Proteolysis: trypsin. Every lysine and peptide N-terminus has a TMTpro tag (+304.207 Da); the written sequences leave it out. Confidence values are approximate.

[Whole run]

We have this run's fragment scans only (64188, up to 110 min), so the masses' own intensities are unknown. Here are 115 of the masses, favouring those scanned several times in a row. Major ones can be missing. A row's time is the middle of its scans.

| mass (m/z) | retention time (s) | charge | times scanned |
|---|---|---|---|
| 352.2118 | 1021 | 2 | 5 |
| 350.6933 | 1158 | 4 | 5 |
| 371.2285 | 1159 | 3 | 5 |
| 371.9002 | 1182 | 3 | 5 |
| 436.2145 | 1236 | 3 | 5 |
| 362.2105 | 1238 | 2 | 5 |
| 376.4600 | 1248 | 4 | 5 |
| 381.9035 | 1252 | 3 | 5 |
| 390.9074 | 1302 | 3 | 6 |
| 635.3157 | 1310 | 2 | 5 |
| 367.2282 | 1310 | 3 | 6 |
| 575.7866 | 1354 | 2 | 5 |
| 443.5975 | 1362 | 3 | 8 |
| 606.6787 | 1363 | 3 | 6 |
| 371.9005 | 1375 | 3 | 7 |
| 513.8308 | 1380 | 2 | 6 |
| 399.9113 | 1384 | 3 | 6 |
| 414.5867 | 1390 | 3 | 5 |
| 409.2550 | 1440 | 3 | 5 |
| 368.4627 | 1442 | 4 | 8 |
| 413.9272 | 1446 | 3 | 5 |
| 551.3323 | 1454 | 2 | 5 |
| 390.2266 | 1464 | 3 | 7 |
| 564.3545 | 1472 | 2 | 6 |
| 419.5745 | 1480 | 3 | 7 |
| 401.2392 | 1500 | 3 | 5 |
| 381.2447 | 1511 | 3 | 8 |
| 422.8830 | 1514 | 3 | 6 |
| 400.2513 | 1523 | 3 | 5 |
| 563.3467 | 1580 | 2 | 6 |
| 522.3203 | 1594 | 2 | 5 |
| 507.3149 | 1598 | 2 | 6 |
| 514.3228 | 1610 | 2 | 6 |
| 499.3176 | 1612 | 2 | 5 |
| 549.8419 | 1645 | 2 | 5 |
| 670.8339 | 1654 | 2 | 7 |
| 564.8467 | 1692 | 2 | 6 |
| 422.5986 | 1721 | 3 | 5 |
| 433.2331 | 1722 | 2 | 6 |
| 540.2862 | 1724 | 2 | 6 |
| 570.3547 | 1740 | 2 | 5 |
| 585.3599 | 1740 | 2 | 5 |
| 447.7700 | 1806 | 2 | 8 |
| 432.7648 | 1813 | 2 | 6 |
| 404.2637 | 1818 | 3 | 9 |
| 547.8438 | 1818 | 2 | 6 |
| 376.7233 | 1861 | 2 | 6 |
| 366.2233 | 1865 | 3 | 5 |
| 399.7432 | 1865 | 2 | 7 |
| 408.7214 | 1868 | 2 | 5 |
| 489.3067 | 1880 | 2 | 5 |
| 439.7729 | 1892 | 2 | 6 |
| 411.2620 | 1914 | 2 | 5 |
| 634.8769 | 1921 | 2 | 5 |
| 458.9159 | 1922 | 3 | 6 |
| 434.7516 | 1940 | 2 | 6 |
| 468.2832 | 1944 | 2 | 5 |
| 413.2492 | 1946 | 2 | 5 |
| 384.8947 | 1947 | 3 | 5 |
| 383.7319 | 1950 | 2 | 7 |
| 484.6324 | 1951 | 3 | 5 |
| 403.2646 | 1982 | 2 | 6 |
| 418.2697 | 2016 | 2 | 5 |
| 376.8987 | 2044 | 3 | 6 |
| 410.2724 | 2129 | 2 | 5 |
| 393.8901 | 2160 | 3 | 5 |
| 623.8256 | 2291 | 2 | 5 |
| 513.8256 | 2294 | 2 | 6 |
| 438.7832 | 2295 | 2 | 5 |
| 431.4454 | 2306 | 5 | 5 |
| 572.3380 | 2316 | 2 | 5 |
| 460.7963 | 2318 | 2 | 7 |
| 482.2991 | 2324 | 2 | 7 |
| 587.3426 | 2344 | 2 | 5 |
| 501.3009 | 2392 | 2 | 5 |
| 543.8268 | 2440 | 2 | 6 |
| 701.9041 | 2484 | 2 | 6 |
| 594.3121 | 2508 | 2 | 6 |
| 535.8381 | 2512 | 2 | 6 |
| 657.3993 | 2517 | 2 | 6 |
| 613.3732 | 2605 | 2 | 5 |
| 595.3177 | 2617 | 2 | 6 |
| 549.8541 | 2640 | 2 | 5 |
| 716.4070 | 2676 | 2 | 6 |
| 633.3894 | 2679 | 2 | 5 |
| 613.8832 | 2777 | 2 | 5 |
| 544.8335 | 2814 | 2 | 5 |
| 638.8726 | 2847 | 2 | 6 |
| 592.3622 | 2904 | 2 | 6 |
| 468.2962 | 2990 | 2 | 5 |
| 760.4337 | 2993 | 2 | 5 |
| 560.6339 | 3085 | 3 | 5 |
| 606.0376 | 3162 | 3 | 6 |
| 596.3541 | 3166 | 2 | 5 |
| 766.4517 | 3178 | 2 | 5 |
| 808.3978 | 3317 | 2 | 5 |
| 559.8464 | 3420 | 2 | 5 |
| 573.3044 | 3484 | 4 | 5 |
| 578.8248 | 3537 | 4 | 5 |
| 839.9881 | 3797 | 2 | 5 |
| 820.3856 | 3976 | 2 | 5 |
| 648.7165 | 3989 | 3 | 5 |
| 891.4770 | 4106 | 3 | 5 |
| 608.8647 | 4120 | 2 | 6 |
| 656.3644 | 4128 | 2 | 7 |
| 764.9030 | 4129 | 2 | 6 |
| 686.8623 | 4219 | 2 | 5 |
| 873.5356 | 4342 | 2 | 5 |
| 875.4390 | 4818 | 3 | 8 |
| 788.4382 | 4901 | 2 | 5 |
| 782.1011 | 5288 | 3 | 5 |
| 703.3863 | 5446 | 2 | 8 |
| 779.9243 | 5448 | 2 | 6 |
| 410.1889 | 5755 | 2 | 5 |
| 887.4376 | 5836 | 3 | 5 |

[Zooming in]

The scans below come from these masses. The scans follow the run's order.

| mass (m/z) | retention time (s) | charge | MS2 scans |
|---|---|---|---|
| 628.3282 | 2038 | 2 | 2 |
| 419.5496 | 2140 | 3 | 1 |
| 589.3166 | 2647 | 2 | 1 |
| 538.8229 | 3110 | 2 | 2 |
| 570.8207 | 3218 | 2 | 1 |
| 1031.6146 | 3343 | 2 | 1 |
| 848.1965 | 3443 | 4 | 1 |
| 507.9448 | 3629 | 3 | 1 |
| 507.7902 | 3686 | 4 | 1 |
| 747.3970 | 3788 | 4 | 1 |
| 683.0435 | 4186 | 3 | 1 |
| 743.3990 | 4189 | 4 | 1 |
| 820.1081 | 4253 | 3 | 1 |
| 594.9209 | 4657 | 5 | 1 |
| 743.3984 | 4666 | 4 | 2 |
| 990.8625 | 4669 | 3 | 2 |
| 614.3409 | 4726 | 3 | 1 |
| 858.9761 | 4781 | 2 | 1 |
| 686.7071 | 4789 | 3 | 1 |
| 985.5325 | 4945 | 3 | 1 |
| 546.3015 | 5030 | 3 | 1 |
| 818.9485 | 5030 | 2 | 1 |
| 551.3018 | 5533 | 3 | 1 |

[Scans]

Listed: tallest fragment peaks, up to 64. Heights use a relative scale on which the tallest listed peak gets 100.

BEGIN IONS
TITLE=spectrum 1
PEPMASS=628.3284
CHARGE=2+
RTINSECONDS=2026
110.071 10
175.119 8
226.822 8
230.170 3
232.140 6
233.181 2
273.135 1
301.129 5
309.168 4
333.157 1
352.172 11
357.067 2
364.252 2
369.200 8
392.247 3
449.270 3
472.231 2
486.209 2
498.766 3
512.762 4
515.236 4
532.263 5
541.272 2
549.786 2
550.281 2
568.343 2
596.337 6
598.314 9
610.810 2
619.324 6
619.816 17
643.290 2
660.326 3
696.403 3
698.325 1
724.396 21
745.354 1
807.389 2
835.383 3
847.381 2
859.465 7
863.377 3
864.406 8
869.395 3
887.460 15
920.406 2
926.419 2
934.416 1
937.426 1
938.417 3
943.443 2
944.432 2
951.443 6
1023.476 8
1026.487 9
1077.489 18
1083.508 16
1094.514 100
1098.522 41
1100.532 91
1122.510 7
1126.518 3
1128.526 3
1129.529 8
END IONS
Leading candidate: SGFQYHGR
Conf.: very high, 99%
Alternatives: -
Fragment annotation:
ion	m/z
y1	175.119
y2	232.140
y3	369.200
y4	532.263
y5	660.326
y6	807.389
y7	864.406
b1	392.247
b2	449.270
b3	596.337
b4	724.396
b5	887.460
b6++	512.762
b7++	541.272
y3-NH3	352.172
y4-NH3	515.236
y5-NH3	643.290
y7-NH3	847.381
a1	364.252
a3	568.343
a4	696.403
a5	859.465
parent-H2O++	619.324
parent-NH3++	619.816
internal GFQ	333.157
internal QYHG	486.209
Imm-H	110.071

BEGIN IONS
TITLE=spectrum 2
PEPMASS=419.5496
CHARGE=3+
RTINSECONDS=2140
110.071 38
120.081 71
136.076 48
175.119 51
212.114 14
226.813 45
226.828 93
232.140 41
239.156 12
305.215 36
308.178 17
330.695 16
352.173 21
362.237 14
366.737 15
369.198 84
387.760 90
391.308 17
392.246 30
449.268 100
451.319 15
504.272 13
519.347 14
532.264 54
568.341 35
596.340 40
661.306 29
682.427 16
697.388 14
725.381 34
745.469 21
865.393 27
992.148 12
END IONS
Against scan 1, the neutral mass is about 0.98 Da heavier. The peaks in common include that scan's b1, b2, b3, y1, y2, y3 and y4. Shifted by that mass: that scan's b4 to 725.381, y5 to 661.306, y7 to 865.393.
Leading candidate: SGFQ[+0.9840]YHGR
Conf.: very high, 99%
Alternatives: -
Fragment annotation:
ion	m/z
y1	175.119
y2	232.140
y3	369.198
y4	532.264
y5	661.306
y7	865.393
b1	392.246
b2	449.268
b3	596.340
b4	725.381
y3-NH3	352.173
a3	568.341
a4	697.388
Imm-H	110.071
Imm-F	120.081
Imm-Y	136.076
whole tag	305.215

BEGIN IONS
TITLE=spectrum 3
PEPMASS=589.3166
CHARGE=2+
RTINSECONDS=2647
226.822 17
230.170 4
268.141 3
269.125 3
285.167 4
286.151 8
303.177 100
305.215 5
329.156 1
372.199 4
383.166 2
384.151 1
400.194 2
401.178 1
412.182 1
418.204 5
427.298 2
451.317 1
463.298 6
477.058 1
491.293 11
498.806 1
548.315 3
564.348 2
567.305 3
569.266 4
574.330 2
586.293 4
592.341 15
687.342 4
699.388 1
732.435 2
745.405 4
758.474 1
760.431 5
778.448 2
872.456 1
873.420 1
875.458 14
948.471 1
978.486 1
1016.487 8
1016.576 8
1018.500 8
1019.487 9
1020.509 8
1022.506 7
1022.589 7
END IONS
Leading candidate: WTPAN[+0.9840]QR
Conf.: high, 95%
Alternatives: -
Fragment annotation:
ion	m/z
y2	303.177
y3	418.204
y5	586.293
y6	687.342
b1	491.293
b2	592.341
b4	760.431
b5	875.458
y2-H2O	285.167
y2-NH3	286.151
y3-H2O	400.194
y3-NH3	401.178
y5-NH3	569.266
b2-H2O	574.330
a1	463.298
a2	564.348
a4	732.435
internal PAN[+0.9840]Q	412.182
whole tag	305.215

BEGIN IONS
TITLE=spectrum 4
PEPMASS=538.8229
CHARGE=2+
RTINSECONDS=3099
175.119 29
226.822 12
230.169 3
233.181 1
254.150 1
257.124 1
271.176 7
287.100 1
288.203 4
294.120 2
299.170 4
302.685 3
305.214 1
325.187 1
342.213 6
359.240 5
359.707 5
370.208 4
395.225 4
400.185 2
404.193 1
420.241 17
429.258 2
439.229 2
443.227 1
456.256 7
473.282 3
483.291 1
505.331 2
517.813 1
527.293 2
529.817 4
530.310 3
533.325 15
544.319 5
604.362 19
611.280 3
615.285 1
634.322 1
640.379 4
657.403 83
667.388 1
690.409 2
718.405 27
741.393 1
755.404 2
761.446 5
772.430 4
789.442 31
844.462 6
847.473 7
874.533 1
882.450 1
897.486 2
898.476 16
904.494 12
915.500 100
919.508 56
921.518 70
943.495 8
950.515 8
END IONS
Leading candidate: DLANAIR
Conf.: very high, 99%
Alternatives: -
Fragment annotation:
ion	m/z
y1	175.119
y2	288.203
y3	359.240
y4	473.282
y5	544.319
y6	657.403
b1	420.241
b2	533.325
b3	604.362
b4	718.405
b5	789.442
y2-NH3	271.176
y3-NH3	342.213
y4-NH3	456.256
y5-NH3	527.293
y6-NH3	640.379
a2	505.331
a4	690.409
a5	761.446
parent-H2O++	529.817
parent-NH3++	530.310
internal ANA	257.124
internal LAN	299.170
internal LANA	370.208
whole tag	305.214

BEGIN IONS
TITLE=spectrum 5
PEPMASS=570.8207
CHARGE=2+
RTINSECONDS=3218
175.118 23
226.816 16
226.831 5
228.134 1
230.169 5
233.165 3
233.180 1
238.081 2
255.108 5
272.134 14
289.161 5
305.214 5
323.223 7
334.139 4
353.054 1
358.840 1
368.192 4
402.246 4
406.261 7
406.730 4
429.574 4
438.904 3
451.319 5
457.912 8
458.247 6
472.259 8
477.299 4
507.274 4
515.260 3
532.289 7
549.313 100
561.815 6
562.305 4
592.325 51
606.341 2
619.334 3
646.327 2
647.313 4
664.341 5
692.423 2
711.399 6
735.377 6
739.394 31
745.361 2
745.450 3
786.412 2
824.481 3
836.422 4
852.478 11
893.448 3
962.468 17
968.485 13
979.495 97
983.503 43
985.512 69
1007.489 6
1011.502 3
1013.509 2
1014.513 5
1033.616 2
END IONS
Leading candidate: TADFLNR
Conf.: very high, 99%
Alternatives: -
Fragment annotation:
ion	m/z
y1	175.118
y2	289.161
y3	402.246
y4	549.313
y5	664.341
y6	735.377
y6++	368.192
b1	406.261
b2	477.299
b3	592.325
b4	739.394
b5	852.478
y2-NH3	272.134
y4-NH3	532.289
y5-H2O	646.327
y5-NH3	647.313
a4	711.399
a5	824.481
parent-H2O++	561.815
parent-NH3++	562.305
internal LN	228.134
internal ADF	334.139
whole tag	305.214

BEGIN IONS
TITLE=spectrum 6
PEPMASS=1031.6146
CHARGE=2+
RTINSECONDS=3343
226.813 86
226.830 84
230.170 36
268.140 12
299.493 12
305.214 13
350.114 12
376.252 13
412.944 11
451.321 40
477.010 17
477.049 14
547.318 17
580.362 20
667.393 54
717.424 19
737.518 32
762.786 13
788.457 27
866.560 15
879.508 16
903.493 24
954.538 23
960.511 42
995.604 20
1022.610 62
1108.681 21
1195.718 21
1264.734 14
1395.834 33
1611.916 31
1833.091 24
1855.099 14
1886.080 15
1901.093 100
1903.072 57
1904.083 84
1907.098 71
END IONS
Leading candidate: KEELSSISEK
Conf.: very high, 99%
Alternatives: -
Fragment annotation:
ion	m/z
y1	451.321
y2	580.362
y3	667.393
y6	954.538
b1	737.518
b2	866.560
b3	995.604
b4	1108.681
b5	1195.718
b7	1395.834
b9	1611.916
b6-H2O	1264.734
parent-H2O++	1022.610
whole tag	305.214

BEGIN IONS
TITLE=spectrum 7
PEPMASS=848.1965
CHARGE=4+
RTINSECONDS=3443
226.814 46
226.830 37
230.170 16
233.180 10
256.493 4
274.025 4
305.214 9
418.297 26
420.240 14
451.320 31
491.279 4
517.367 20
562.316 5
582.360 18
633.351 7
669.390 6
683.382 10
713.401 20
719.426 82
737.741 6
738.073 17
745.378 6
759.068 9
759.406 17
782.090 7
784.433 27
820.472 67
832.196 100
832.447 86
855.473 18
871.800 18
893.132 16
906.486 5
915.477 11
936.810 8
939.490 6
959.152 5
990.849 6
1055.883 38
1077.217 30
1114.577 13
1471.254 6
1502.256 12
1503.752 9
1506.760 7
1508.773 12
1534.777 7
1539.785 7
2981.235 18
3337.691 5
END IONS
Leading candidate: DAAAGKNEM[+15.9949]SKEDMQAAMMK
Conf.: high, 95%
Alternatives: -
Fragment annotation:
ion	m/z
y1	451.320
y2	582.360
y3	713.401
y4	784.433
y5	855.473
y7	1114.577
y11++	939.490
y19+++	990.849
b1	420.240
b2	491.279
b3	562.316
b4	633.351
b8++	683.382
b13+++	759.406
b17+++	893.132
b18+++	936.810
parent-CH4SO++++	832.196
whole tag	305.214
parent-CH4SO++++ isotope	832.447

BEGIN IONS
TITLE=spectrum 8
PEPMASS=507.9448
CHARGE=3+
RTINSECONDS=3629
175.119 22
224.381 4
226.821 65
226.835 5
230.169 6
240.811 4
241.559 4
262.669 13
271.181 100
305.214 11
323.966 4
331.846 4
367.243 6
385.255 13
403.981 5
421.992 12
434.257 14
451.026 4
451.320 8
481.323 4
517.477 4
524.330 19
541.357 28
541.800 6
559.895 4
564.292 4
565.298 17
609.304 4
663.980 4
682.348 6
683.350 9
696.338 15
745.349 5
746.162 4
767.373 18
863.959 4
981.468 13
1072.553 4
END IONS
Leading candidate: EMMAVDPLRR
Conf.: very high, 99%
Alternatives: -
Fragment annotation:
ion	m/z
y1	175.119
y4	541.357
y4++	271.181
b1	434.257
b2	565.298
b3	696.338
b4	767.373
b6	981.468
y4-NH3	524.330
y4-NH3++	262.669
internal PLR	367.243
whole tag	305.214

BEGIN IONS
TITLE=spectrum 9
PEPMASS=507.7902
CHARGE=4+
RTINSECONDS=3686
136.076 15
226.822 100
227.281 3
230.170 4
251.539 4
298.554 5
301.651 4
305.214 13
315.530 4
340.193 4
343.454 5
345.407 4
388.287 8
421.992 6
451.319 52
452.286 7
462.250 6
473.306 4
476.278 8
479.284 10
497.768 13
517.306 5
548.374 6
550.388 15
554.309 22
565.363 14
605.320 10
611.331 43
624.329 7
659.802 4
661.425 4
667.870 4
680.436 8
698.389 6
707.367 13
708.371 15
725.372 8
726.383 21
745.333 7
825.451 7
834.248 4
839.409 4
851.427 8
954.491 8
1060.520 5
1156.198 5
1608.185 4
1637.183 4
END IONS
Leading candidate: FGREEALNLENK
Conf.: very high, 99%
Alternatives: -
Fragment annotation:
ion	m/z
y1	451.319
y2	565.363
b1	452.286
b5++	462.250
b6++	497.768
b7++	554.309
b8++	611.331
b9++	667.870
whole tag	305.214

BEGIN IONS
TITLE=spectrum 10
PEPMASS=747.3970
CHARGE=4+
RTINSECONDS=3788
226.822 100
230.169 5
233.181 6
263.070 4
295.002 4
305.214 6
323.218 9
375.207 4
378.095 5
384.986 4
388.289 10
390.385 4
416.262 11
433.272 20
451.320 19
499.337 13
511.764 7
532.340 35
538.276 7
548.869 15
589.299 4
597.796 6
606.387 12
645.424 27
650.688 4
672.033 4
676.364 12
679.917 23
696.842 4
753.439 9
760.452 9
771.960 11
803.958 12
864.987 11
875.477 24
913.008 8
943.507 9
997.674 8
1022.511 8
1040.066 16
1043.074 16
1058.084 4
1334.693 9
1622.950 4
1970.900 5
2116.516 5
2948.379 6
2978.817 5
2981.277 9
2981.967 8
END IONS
Leading candidate: QVIDDM[+15.9949]ATDATM[+15.9949]FDVNKK
Conf.: very high, 99%
Alternatives: -
Fragment annotation:
ion	m/z
y1	451.320
y3	997.674
y3++	499.337
y4++	548.869
y5++	606.387
y6++	679.917
y7++	753.439
y8++	803.958
b1	433.272
b2	532.340
b3	645.424
b4	760.452
b5	875.477
b6	1022.511
y8-CH4SO++	771.960
internal DM[+15.9949]	263.070
internal DDM[+15.9949]	378.095
whole tag	305.214

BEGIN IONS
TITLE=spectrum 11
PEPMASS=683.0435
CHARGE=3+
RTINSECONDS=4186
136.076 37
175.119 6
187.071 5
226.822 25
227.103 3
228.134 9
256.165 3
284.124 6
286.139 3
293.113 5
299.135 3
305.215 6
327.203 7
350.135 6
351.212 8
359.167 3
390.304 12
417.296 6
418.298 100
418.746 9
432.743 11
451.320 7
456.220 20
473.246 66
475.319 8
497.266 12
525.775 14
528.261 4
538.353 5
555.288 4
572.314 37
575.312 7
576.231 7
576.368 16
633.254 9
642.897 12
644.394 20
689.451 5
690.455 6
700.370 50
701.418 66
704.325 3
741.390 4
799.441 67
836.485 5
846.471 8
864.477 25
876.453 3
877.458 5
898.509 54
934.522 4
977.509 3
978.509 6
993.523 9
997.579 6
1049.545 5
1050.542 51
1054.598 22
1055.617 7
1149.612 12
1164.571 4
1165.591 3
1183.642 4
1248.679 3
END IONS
Leading candidate: IPEGYEGVVVQVPNSR
Conf.: very high, 99%
Alternatives: -
Fragment annotation:
ion	m/z
y1	175.119
y4	473.246
y5	572.314
y6	700.370
y7	799.441
y8	898.509
y9	997.579
y10	1054.598
y11	1183.642
b1	418.298
b3	644.394
b4	701.418
b5	864.477
b6	993.523
b7	1050.542
b8	1149.612
b9	1248.679
y3-NH3	359.167
y4-NH3	456.220
y5-NH3	555.288
b5-H2O	846.471
a1	390.304
a5	836.485
internal EG	187.071
internal PE	227.103
internal VQ	228.134
internal GVV	256.165
internal PEG	284.124
internal EGV	286.139
internal YE	293.113
internal PNS	299.135
internal VVQ	327.203
internal EGY	350.135
internal PEGYE	576.231
internal PEGYEG	633.254
Imm-Y	136.076
whole tag	305.215

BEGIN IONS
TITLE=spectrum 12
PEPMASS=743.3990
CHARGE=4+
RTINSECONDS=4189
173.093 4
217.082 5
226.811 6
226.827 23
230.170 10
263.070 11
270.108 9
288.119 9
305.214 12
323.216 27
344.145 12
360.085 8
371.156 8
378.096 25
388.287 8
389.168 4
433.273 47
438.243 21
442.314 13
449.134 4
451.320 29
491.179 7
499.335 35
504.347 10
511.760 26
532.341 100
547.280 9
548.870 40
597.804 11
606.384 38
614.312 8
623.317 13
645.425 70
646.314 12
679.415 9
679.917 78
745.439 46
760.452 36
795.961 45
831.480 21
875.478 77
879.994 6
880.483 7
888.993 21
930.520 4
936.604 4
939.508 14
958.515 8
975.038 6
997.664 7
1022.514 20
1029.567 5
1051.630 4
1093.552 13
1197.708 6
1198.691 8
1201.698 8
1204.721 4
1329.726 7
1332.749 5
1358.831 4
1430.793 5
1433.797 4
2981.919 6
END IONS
Against scan 10, the neutral mass is about 15.99 Da lighter. Recurring here: that scan's b5, b6, y1, y3, y3++, y4++, y5++ and y6++. Shifted by that mass, divided by the ion's charge: scan 10's y7++ to 745.439, y8++ to 795.961.
Leading candidate: QVIDDM[+15.9949]ATDATMFDVNKK
Conf.: very high, 99%
Alternatives: -
Fragment annotation:
ion	m/z
y1	451.320
y2++	442.314
y3	997.664
y3++	499.335
y4++	548.870
y5++	606.384
y6	1358.831
y6++	679.917
y7++	745.439
y8++	795.961
y9++	831.480
y10++	888.993
y12++	975.038
b1	433.273
b2	532.341
b3	645.425
b4	760.452
b5	875.478
b6	1022.514
b7	1093.552
y10-H2O++	879.994
y10-NH3++	880.483
y11-H2O++	930.520
b6-CH4SO	958.515
a2	504.347
internal AT	173.093
internal TD	217.082
internal DM[+15.9949]	263.070
internal ATD-H2O	270.108
internal ATD	288.119
internal IDD	344.145
internal DDM[+15.9949]	378.096
internal TDAT	389.168
internal DDM[+15.9949]A	449.134
internal IDDM[+15.9949]	491.179
whole tag	305.214

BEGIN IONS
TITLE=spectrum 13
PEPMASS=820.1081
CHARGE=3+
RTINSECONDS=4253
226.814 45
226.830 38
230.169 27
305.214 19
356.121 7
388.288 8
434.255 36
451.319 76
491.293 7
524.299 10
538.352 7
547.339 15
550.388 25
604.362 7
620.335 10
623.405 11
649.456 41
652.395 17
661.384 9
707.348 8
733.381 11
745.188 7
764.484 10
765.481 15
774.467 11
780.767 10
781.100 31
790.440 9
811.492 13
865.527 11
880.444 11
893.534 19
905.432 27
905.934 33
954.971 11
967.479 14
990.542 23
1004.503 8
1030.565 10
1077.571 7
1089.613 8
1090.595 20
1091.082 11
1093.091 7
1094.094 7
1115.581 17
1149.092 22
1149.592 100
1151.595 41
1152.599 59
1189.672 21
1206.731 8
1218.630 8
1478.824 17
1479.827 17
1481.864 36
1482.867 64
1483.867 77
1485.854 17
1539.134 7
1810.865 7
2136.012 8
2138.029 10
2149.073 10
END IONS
Leading candidate: QDNAFSLNGNSIGAINSK
Conf.: very high, 99%
Alternatives: -
Fragment annotation:
ion	m/z
y1	451.319
y2	538.352
y3	652.395
y4	765.481
y6	893.534
y8++	547.339
b4	733.381
b5	880.444
b6	967.479
y9-H2O	1189.672
whole tag	305.214
Probably mixed in: EIGGLTDVVK/2 at m/z 820.00, with y2 550.388, b3 604.362, y3 649.456, b4 661.384, y4 764.484, b5 774.467, y5 865.527, b7 990.542, b8 1089.613

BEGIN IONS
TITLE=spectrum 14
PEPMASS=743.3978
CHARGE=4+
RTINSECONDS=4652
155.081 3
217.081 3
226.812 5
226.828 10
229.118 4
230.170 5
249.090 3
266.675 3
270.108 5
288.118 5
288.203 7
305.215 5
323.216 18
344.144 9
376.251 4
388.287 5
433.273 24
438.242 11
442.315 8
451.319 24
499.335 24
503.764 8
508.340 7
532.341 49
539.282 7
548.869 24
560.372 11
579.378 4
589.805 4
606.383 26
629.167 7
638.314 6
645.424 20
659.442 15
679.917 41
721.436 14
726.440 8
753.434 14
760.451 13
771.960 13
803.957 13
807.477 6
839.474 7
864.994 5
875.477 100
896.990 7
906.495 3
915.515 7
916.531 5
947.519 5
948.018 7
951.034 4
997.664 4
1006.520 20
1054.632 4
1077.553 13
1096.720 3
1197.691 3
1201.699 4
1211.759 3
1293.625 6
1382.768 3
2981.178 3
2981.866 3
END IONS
The same precursor as scan 12, but 8 min later. A modification may sit on another residue here, which would move the fragments between the two sites. The peaks in common include that scan's b5, y1, y2++, y3, y3++, y4++, y5++ and y6++.
Leading candidate: QVIDDMATDATM[+15.9949]FDVNKK
Conf.: very high, 99%
Alternatives: -
Fragment annotation:
ion	m/z
y1	451.319
y2++	442.315
y3	997.664
y3++	499.335
y4++	548.869
y5	1211.759
y5++	606.383
y6++	679.917
y7++	753.434
y8++	803.957
y9++	839.474
y10++	896.990
y11++	947.519
b1	433.273
b2	532.341
b3	645.424
b4	760.451
b5	875.477
b6	1006.520
b7	1077.553
b9	1293.625
y7-CH4SO++	721.436
y8-CH4SO++	771.960
y9-CH4SO++	807.477
y10-CH4SO++	864.994
y11-CH4SO++	915.515
internal TD	217.081
internal ID	229.118
internal TM[+15.9949]	249.090
internal ATD-H2O	270.108
internal ATD	288.118
internal IDD	344.144
whole tag	305.215
y11++ isotope	948.018

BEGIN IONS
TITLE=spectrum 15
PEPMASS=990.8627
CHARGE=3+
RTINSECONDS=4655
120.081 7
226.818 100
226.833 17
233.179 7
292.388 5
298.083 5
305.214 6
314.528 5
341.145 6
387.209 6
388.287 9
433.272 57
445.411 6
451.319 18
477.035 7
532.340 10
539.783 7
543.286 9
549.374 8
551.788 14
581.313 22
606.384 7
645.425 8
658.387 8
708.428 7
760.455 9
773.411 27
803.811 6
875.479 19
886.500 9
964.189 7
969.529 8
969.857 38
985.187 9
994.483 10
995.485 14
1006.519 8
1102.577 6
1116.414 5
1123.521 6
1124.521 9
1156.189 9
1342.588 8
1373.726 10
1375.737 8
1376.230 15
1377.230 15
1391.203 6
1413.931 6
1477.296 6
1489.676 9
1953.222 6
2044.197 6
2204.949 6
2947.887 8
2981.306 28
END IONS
The same neutral mass as scan 12, at another charge, but 8 min later. A modification may sit on another residue here, which would move the fragments between the two sites. The peaks in common include scan 12's b1, b2, b3, b4, b5, y1 and y5++.
Leading candidate: QVIDDMATDATM[+15.9949]FDVNKK
Conf.: high, 85%
Alternatives: -
Fragment annotation:
ion	m/z
y1	451.319
y5++	606.384
b1	433.272
b2	532.340
b3	645.425
b4	760.455
b5	875.479
b6	1006.519
parent-CH4SO+++	969.529
parent-NH3+++	985.187
Imm-F	120.081
whole tag	305.214
Probably mixed in: QPQDIDTMFTFSMEGNNQPTAHR/3 at m/z 990.46, with y5 581.313, b3 658.387, b4 773.411, b5 886.500, y9 994.483, y10 1123.521

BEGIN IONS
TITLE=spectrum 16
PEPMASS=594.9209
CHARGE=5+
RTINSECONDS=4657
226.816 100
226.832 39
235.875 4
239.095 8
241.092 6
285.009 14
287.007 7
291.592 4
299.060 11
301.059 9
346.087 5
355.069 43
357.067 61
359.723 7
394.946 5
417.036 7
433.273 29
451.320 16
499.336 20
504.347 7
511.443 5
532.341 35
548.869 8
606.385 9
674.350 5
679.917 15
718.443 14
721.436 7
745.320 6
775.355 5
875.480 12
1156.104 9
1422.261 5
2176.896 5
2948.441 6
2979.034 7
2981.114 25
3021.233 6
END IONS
The same neutral mass as scan 12, at another charge, but 8 min later. Recurring here: scan 12's b1, b2, b5, y1, y3++, y4++, y5++ and y6++.
Leading candidate: QVIDDM[+15.9949]ATDATMFDVNKK
Conf.: low, 55%
Alternatives: QVIDDMATDATM[+15.9949]FDVNKK, very low, 30%
Fragment annotation (top candidate):
ion	m/z
y1	451.320
y3++	499.336
y4++	548.869
y5++	606.385
y6++	679.917
b1	433.273
b2	532.341
b5	875.480
a2	504.347

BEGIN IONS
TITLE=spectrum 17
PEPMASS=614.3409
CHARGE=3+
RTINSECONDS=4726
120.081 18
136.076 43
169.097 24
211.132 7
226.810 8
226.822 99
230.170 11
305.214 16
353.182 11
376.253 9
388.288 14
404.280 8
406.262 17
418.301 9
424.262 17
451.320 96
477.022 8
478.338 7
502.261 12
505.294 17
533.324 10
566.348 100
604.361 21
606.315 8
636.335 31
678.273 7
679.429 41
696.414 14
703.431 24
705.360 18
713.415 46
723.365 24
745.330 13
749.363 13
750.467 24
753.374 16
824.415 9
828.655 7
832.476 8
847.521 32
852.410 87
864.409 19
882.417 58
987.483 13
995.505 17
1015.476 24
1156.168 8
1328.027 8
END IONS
Leading candidate: no reliable match
Some peaks fit a peptide that may have been co-isolated: AEMSEYLFDK/3 at m/z 614.33, with y1 451.320, b2 505.294, y2 566.348, b3 636.335, y3 713.415, b4 723.365, b5 852.410, b6 1015.476

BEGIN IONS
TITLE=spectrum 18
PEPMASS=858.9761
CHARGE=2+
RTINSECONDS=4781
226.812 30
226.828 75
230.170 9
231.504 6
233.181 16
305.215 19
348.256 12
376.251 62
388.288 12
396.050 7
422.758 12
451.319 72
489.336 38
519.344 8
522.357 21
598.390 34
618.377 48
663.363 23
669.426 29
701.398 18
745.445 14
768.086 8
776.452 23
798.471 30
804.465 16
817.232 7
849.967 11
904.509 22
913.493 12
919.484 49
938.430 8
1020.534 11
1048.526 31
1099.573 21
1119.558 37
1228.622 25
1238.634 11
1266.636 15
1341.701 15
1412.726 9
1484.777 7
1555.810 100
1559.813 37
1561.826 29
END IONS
Leading candidate: AIEWDEAFK
Conf.: very high, 99%
Alternatives: -
Fragment annotation:
ion	m/z
y1	451.319
y2	598.390
y3	669.426
y4	798.471
y5	913.493
y6	1099.573
y7	1228.622
y8	1341.701
b1	376.251
b2	489.336
b3	618.377
b4	804.465
b5	919.484
b6	1048.526
b7	1119.558
b8	1266.636
a1	348.256
a6	1020.534
a8	1238.634
parent-H2O++	849.967
whole tag	305.215

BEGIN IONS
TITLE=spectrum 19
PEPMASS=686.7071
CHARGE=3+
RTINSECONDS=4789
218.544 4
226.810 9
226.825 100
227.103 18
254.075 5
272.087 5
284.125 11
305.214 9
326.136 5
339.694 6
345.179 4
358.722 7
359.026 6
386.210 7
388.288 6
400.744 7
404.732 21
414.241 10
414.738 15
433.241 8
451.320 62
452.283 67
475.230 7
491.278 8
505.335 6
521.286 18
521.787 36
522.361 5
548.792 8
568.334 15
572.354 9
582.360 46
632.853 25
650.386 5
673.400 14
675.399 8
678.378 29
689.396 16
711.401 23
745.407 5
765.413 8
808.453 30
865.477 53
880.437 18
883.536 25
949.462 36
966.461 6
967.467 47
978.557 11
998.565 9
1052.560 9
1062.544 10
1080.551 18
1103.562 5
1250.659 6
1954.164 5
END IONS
Leading candidate: FPESDSILGPEMK
Conf.: very high, 99%
Alternatives: -
Fragment annotation:
ion	m/z
y1	451.320
y2	582.360
y3	711.401
y4	808.453
y4++	404.732
y5	865.477
y5++	433.241
y6	978.557
b1	452.283
b3	678.378
b4	765.413
b5	880.437
b6	967.467
b7	1080.551
b9	1250.659
b6-H2O	949.462
b7-H2O	1062.544
a3	650.386
a7	1052.560
internal PE	227.103
internal GPE	284.125
whole tag	305.214

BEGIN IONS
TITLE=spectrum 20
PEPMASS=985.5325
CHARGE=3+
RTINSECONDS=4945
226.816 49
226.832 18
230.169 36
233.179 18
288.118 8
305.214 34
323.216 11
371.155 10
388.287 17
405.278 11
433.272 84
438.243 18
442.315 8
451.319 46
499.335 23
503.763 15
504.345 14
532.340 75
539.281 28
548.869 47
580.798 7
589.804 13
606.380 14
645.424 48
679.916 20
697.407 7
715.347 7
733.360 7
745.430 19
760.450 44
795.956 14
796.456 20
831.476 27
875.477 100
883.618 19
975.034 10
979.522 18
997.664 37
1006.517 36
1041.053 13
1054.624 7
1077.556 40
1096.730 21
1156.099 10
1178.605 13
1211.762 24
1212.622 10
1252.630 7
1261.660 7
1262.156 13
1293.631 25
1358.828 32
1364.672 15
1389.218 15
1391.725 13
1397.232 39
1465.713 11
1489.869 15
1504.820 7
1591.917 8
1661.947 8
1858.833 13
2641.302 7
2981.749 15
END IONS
Against scan 14, this peptide measures about 15.99 Da lighter. Shared peaks include scan 14's y1, y2++, y3, y3++, y4++, y5, y5++ and y6++. Shifted by that mass, divided by the ion's charge: scan 14's y7++ to 745.430, y8++ to 795.956, y9++ to 831.476.
Leading candidate: QVIDDMATDATMFDVNKK
Conf.: very high, 99%
Alternatives: -
Fragment annotation:
ion	m/z
y1	451.319
y2	883.618
y2++	442.315
y3	997.664
y3++	499.335
y4	1096.730
y4++	548.869
y5	1211.762
y5++	606.380
y6	1358.828
y6++	679.916
y7	1489.869
y7++	745.430
y8++	795.956
y9	1661.947
y9++	831.476
y12++	975.034
y17++	1261.660
b1	433.272
b2	532.340
b3	645.424
b4	760.450
b5	875.477
b6	1006.517
b7	1077.556
b8	1178.605
b9	1293.631
b10	1364.672
b11	1465.713
b14	1858.833
b17++	1252.630
a1	405.278
a2	504.345
parent-H2O+++	979.522
internal ATD	288.118
whole tag	305.214
y8++ isotope	796.456
y17++ isotope	1262.156

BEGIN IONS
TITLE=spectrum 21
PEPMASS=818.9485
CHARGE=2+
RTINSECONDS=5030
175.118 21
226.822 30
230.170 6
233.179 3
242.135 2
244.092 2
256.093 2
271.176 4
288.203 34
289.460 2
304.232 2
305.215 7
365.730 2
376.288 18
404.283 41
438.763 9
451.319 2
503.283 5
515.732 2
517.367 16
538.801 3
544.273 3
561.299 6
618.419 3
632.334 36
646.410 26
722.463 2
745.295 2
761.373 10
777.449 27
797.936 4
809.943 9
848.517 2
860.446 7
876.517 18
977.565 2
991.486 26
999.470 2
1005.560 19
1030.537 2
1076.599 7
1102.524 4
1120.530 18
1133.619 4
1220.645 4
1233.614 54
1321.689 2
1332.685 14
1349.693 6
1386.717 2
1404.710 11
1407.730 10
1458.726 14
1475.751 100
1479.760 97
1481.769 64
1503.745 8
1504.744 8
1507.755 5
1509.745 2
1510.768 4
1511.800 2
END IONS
Leading candidate: VLEMVEAGSELR
Conf.: very high, 99%
Alternatives: -
Fragment annotation:
ion	m/z
y1	175.118
y2	288.203
y5	561.299
y6	632.334
y7	761.373
y8	860.446
y9	991.486
y10	1120.530
y11	1233.614
b1	404.283
b2	517.367
b3	646.410
b4	777.449
b5	876.517
b6	1005.560
b7	1076.599
b8	1133.619
b9	1220.645
b10	1349.693
y2-NH3	271.176
y5-NH3	544.273
y10-H2O	1102.524
a1	376.288
a3	618.419
a5	848.517
a6	977.565
parent-H2O++	809.943
whole tag	305.215

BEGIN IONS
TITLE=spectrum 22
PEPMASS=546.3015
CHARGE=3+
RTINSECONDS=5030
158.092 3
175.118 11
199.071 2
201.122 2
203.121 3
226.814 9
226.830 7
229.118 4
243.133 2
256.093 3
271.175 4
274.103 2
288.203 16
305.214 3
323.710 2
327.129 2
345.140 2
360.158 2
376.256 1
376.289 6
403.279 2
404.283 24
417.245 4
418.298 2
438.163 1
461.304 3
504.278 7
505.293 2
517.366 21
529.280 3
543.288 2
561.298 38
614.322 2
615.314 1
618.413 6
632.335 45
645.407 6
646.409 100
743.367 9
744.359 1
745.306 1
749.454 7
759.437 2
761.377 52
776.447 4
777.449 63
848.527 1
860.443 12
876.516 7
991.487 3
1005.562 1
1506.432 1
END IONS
Same neutral mass as scan 21, at another charge and at about the same time. Shared peaks include scan 21's b6, y1, y2, y5, y6, y7, y8 and y9.
Leading candidate: VLEMVEAGSELR
Conf.: very high, 99%
Alternatives: -
Fragment annotation:
ion	m/z
y1	175.118
y2	288.203
y3	417.245
y4	504.278
y5	561.298
y6	632.335
y7	761.377
y8	860.443
y9	991.487
b1	404.283
b2	517.366
b3	646.409
b4	777.449
b5	876.516
b6	1005.562
y1-NH3	158.092
y2-NH3	271.175
y5-H2O	543.288
y6-H2O	614.322
y6-NH3	615.314
y7-H2O	743.367
b4-H2O	759.437
a1	376.289
a3	618.413
a4	749.454
a5	848.527
internal VE-CO	201.122
internal VE	229.118
internal LE	243.133
internal GSE-H2O	256.093
internal GSE	274.103
internal EAGS	345.140
internal EMV	360.158
whole tag	305.214

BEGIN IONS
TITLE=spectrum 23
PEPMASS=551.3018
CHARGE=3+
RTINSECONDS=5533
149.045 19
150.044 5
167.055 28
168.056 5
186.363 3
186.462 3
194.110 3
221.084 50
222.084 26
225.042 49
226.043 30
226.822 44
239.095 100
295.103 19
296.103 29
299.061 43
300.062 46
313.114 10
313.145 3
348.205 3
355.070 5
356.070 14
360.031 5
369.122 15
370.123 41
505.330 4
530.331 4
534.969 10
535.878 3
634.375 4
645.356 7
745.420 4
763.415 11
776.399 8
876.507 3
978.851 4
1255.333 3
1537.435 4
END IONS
Leading candidate: LSEEIMDLLER
Conf.: high, 90%
Alternatives: -
Fragment annotation:
ion	m/z
y4	530.331
y5	645.356
y6	776.399
b2	505.330
b3	634.375
b4	763.415
b5	876.507

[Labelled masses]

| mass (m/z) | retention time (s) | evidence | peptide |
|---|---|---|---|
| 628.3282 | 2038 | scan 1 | SGFQYHGR |
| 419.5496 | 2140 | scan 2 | SGFQ[+0.9840]YHGR |
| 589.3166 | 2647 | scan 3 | WTPAN[+0.9840]QR |
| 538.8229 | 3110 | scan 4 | DLANAIR |
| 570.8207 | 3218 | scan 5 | TADFLNR |
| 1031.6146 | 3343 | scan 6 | KEELSSISEK |
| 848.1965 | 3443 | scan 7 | DAAAGKNEM[+15.9949]SKEDMQAAMMK |
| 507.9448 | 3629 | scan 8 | EMMAVDPLRR |
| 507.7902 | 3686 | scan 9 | FGREEALNLENK |
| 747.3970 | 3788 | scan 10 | QVIDDM[+15.9949]ATDATM[+15.9949]FDVNKK |
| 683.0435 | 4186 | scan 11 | IPEGYEGVVVQVPNSR |
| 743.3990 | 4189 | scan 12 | QVIDDM[+15.9949]ATDATMFDVNKK |
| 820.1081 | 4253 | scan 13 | QDNAFSLNGNSIGAINSK |
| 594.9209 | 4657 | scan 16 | QVIDDM[+15.9949]ATDATMFDVNKK (site uncertain) |
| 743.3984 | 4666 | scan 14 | QVIDDMATDATM[+15.9949]FDVNKK |
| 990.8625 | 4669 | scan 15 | QVIDDMATDATM[+15.9949]FDVNKK |
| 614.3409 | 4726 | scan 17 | unlabelled |
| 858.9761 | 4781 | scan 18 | AIEWDEAFK |
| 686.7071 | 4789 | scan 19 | FPESDSILGPEMK |
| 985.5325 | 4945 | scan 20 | QVIDDMATDATMFDVNKK |
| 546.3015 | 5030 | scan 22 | VLEMVEAGSELR |
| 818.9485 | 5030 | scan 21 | VLEMVEAGSELR |
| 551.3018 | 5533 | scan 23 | LSEEIMDLLER |